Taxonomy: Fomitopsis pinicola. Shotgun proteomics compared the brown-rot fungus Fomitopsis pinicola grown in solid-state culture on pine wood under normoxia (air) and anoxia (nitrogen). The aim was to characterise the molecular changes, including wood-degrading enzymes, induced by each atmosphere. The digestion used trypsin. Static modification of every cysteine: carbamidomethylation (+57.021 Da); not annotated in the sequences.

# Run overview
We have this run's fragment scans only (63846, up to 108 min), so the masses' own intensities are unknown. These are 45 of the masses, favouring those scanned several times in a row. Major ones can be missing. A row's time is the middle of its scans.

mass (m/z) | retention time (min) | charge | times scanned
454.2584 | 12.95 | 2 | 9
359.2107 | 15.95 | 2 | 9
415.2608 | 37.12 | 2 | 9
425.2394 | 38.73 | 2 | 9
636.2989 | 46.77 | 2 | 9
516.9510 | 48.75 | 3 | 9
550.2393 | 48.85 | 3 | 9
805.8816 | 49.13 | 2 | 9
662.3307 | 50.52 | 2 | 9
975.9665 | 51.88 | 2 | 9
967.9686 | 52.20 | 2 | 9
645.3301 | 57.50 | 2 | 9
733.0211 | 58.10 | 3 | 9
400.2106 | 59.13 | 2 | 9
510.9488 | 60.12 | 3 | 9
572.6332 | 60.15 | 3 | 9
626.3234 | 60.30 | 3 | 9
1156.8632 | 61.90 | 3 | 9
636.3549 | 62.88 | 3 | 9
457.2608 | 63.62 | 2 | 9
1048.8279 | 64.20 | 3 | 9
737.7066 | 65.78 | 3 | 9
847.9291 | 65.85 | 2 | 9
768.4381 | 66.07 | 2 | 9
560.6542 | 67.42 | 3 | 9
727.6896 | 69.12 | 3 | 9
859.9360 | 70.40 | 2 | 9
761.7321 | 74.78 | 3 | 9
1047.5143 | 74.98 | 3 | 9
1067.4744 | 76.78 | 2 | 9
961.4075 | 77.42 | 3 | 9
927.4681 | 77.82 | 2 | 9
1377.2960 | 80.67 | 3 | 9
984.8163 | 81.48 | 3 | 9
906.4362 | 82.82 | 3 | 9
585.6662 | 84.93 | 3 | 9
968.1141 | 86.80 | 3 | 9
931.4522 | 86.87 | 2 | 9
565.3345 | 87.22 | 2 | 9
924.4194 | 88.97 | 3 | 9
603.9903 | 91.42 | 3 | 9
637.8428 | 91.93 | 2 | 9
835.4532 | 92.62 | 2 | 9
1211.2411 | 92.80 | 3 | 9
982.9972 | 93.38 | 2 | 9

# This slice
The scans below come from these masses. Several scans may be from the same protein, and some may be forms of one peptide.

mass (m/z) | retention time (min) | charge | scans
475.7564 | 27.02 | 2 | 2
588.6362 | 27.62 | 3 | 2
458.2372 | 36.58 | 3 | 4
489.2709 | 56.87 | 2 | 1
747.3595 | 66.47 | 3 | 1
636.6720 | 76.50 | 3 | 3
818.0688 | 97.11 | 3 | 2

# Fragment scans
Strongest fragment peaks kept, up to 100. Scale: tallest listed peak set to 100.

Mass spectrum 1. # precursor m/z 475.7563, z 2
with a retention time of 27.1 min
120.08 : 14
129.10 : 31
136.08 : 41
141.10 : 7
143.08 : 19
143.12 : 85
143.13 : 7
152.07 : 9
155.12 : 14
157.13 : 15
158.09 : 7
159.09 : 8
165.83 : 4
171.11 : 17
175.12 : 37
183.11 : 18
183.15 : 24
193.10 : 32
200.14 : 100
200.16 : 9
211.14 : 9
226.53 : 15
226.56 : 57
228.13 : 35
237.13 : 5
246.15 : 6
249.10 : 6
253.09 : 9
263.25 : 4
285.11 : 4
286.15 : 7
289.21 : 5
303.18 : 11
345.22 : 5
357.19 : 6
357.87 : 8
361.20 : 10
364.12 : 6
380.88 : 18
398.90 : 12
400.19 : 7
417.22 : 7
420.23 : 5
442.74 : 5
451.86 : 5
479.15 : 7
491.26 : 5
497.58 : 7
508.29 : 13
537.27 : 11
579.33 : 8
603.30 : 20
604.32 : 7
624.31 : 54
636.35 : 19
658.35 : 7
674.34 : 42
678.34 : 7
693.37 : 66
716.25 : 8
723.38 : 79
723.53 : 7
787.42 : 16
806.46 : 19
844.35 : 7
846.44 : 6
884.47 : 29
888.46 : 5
Best candidate: NIVSYAGAR
ID confidence: 99%
From: Beta-hexosaminidase (FOMPIDRAFT_1049856, S8E6K6, Fomitopsis schrenkii)
Matched peaks: 136.08 is Y immonium, 158.09 is y1-NH3, 175.12 is y1, 200.14 is a2, 228.13 is b2, 246.15 is y2, 286.15 is y3-NH3, 303.18 is y3, 357.19 is y4-NH3, 537.27 is y5, 624.31 is y6, 723.38 is y7

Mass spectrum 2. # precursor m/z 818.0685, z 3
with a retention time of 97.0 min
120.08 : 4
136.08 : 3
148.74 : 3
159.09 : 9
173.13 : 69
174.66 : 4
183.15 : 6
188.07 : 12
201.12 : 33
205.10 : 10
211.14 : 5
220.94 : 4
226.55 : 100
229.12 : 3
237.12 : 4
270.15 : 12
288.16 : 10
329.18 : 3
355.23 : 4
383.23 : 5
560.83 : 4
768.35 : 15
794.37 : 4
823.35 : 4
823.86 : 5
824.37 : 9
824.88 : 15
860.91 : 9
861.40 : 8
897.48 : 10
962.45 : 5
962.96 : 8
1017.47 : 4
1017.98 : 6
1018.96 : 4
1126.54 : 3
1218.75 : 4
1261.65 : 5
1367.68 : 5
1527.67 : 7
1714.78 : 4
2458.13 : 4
Best candidate: SISLQPLWCALRPHECDLAW
ID confidence: 90%
From: Beta-hexosaminidase (FOMPIDRAFT_1049856, S8E6K6, Fomitopsis schrenkii)
Matched peaks: 159.09 is W immonium, 173.13 is a2, 183.15 is PL-CO internal, 201.12 is b2, 205.10 is y1, 211.14 is PL internal, 229.12 is DL internal, 270.15 is b3-H2O, 288.16 is b3, 329.18 is SLQ internal, 383.23 is b4-H2O, 962.45 is y15++, 962.96 is y15++ 13C, 1017.47 is y16-H2O++, 1017.98 is y16-NH3++, 1126.54 is y18++, 1367.68 is y11, 1527.67 is y12

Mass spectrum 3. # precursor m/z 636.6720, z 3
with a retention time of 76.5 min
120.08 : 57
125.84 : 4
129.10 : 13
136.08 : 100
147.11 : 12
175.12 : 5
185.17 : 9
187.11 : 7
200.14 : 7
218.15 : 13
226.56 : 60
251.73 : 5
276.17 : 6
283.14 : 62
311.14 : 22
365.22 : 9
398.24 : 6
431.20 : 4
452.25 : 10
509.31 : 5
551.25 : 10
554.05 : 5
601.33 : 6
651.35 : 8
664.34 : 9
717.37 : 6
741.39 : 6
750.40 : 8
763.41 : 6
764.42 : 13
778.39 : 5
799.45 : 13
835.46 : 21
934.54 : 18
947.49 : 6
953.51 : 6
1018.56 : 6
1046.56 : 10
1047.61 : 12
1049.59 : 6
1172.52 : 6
Best candidate: YFVEQGHLVALAQSFAK
ID confidence: 99%
From: Aspartate aminotransferase (FOMPIDRAFT_1021952, S8ELT9, Fomitopsis schrenkii)
Matched peaks: 120.08 is F immonium, 129.10 is y1-H2O, 136.08 is Y immonium, 147.11 is y1, 200.14 is y2-H2O, 218.15 is y2, 283.14 is a2, 311.14 is b2, 365.22 is y3, 431.20 is b7++, 452.25 is y4, 651.35 is y6, 741.39 is y14-NH3++, 763.41 is b14-H2O++, 764.42 is y7, 799.45 is y15++, 835.46 is y8, 934.54 is y9, 1047.61 is y10

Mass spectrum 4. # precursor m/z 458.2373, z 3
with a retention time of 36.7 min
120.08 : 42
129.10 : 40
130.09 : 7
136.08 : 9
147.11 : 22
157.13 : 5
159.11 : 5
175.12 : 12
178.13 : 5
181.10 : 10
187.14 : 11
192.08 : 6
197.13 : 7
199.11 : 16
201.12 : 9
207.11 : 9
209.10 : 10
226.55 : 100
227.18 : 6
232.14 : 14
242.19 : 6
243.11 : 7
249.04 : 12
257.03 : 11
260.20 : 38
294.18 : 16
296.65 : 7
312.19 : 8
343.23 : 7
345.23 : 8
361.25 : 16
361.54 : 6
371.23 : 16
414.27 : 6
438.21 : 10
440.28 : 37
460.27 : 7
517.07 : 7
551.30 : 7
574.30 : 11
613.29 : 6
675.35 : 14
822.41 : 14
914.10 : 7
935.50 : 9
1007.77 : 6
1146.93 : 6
Best candidate: TQAHLFTDNLGR
ID confidence: 99%
From: Beta-hexosaminidase (FOMPIDRAFT_1049856, S8E6K6, Fomitopsis schrenkii)
Matched peaks: 120.08 is F immonium, 175.12 is y1, 232.14 is y2, 345.23 is y3, 438.21 is b4, 551.30 is b5, 574.30 is y5, 675.35 is y6, 822.41 is y7, 935.50 is y8

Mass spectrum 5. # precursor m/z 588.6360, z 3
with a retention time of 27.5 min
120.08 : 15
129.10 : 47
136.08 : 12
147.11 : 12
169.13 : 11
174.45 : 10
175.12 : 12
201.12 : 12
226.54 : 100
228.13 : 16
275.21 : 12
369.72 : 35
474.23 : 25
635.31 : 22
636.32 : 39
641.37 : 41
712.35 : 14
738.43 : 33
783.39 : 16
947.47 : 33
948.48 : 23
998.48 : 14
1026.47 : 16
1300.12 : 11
Best candidate: RPWASNANEPPAGQLR
ID confidence: 90%
From: Beta-hexosaminidase (FOMPIDRAFT_1049856, S8E6K6, Fomitopsis schrenkii)
Matched peaks: 175.12 is y1, 369.72 is y7++, 641.37 is y6, 712.35 is b6, 738.43 is y7, 783.39 is b7, 998.48 is a9, 1026.47 is b9

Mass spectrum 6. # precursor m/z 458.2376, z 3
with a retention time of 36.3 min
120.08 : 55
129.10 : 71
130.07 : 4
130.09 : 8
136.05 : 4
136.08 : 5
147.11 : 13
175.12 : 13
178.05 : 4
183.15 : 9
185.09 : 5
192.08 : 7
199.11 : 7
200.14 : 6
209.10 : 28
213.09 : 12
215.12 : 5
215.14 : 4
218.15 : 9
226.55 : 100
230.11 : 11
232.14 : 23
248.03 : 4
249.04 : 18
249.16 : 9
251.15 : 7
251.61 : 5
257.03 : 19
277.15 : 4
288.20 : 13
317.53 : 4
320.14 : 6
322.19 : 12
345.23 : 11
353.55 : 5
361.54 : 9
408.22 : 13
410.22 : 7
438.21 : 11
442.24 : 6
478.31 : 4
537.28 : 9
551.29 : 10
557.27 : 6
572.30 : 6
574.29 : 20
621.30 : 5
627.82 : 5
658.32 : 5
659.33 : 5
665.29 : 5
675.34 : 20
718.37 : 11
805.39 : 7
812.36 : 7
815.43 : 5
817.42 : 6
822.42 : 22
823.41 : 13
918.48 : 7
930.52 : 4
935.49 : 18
The same precursor as scan 4 and at about the same time. Shared peaks include that scan's b5, y1, y2, y3, y5, y6, y7 and y8.
Best candidate: TQAHLFTDNLGR
ID confidence: 99%
From: Beta-hexosaminidase (FOMPIDRAFT_1049856, S8E6K6, Fomitopsis schrenkii)
Matched peaks: 120.08 is F immonium, 175.12 is y1, 213.09 is b2-NH3, 215.12 is y2-NH3, 230.11 is b2, 232.14 is y2, 322.19 is AHL internal, 345.23 is y3, 410.22 is a4, 438.21 is b4, 442.24 is y4-NH3, 551.29 is b5, 557.27 is y5-NH3, 572.30 is y10++, 574.29 is y5, 627.82 is y11-NH3++, 658.32 is y6-NH3, 675.34 is y6, 805.39 is y7-NH3, 822.42 is y7, 918.48 is y8-NH3, 935.49 is y8

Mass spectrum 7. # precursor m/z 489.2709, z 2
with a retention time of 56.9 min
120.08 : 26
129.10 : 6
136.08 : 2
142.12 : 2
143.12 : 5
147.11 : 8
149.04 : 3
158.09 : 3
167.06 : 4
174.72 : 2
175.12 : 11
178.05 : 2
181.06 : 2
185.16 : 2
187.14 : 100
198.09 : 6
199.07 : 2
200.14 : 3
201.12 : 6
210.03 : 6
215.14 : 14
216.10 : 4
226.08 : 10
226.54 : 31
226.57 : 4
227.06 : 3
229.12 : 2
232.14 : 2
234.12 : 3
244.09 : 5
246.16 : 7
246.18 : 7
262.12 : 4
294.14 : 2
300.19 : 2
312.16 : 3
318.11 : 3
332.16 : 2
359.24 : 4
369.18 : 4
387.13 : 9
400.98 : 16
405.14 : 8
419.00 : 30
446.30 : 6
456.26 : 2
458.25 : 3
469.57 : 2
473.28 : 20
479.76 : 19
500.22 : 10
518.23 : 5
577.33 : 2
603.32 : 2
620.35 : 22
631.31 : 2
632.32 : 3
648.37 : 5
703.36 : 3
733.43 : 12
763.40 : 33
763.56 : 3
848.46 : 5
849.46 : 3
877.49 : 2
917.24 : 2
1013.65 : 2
Best candidate: TLDAMSLVK
ID confidence: 99%
From: Beta-hexosaminidase (FOMPIDRAFT_1049856, S8E6K6, Fomitopsis schrenkii)
Matched peaks: 129.10 is y1-H2O, 147.11 is y1, 187.14 is a2, 215.14 is b2, 246.18 is y2, 300.19 is SLV internal, 312.16 is b3-H2O, 318.11 is DAM internal, 332.16 is MSL internal, 405.14 is DAMS internal, 446.30 is y4, 577.33 is y5, 648.37 is y6, 763.40 is y7

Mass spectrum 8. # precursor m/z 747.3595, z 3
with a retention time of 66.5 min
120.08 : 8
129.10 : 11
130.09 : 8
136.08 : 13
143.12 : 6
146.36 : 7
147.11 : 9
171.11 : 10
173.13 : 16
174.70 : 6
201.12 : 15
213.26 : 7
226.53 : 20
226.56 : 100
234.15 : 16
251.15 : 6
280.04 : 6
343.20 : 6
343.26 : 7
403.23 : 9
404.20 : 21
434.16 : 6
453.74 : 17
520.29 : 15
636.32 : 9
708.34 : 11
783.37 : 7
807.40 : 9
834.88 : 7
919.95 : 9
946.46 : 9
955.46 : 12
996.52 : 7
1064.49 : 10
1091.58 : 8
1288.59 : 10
Best candidate: ISMAGLNQHNIDYFSESVSK
ID confidence: 90%
From: Aspartate aminotransferase (FOMPIDRAFT_1021952, S8ELT9, Fomitopsis schrenkii)
Matched peaks: 120.08 is F immonium, 129.10 is y1-H2O, 130.09 is y1-NH3, 136.08 is Y immonium, 147.11 is y1, 173.13 is a2, 201.12 is b2, 234.15 is y2, 636.32 is y6, 946.46 is y8, 1288.59 is y11

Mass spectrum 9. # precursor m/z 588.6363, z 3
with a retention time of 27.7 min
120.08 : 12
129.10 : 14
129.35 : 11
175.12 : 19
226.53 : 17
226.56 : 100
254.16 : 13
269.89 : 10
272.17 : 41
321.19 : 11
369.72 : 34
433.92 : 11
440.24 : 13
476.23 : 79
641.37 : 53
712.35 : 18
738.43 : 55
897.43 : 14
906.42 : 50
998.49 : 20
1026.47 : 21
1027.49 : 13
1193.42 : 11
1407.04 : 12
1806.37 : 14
Same precursor as scan 5 and at about the same time. Shared peaks include scan 5's b6, b9, y1, y6, y7 and y7++.
Best candidate: RPWASNANEPPAGQLR
ID confidence: 90%
From: Beta-hexosaminidase (FOMPIDRAFT_1049856, S8E6K6, Fomitopsis schrenkii)
Matched peaks: 175.12 is y1, 254.16 is b2, 321.19 is y6++, 369.72 is y7++, 440.24 is b3, 641.37 is y6, 712.35 is b6, 738.43 is y7, 897.43 is b8, 998.49 is a9, 1026.47 is b9

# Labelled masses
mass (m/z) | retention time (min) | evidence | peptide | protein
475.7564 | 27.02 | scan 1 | NIVSYAGAR | Beta-hexosaminidase (S8E6K6)
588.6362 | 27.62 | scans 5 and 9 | RPWASNANEPPAGQLR | Beta-hexosaminidase (S8E6K6)
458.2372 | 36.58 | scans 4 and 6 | TQAHLFTDNLGR | Beta-hexosaminidase (S8E6K6)
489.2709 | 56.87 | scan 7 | TLDAMSLVK | Beta-hexosaminidase (S8E6K6)
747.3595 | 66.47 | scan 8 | ISMAGLNQHNIDYFSESVSK | Aspartate aminotransferase (S8ELT9)
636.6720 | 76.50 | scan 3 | YFVEQGHLVALAQSFAK | Aspartate aminotransferase (S8ELT9)
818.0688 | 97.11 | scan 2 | SISLQPLWCALRPHECDLAW | Beta-hexosaminidase (S8E6K6)

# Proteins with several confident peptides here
- Scans 1, 2, 4, 5, 6, 7 and 9: 5 peptides of Beta-hexosaminidase (FOMPIDRAFT_1049856, S8E6K6, Fomitopsis schrenkii). These scans cover residues 65-76, 202-210, 253-261, 292-307 and 538-557 of its 557 residues.
- Scans 3 and 8: 2 peptides of Aspartate aminotransferase (FOMPIDRAFT_1021952, S8ELT9, Fomitopsis schrenkii). These scans cover residues 255-271 and 400-419 of its 425 residues.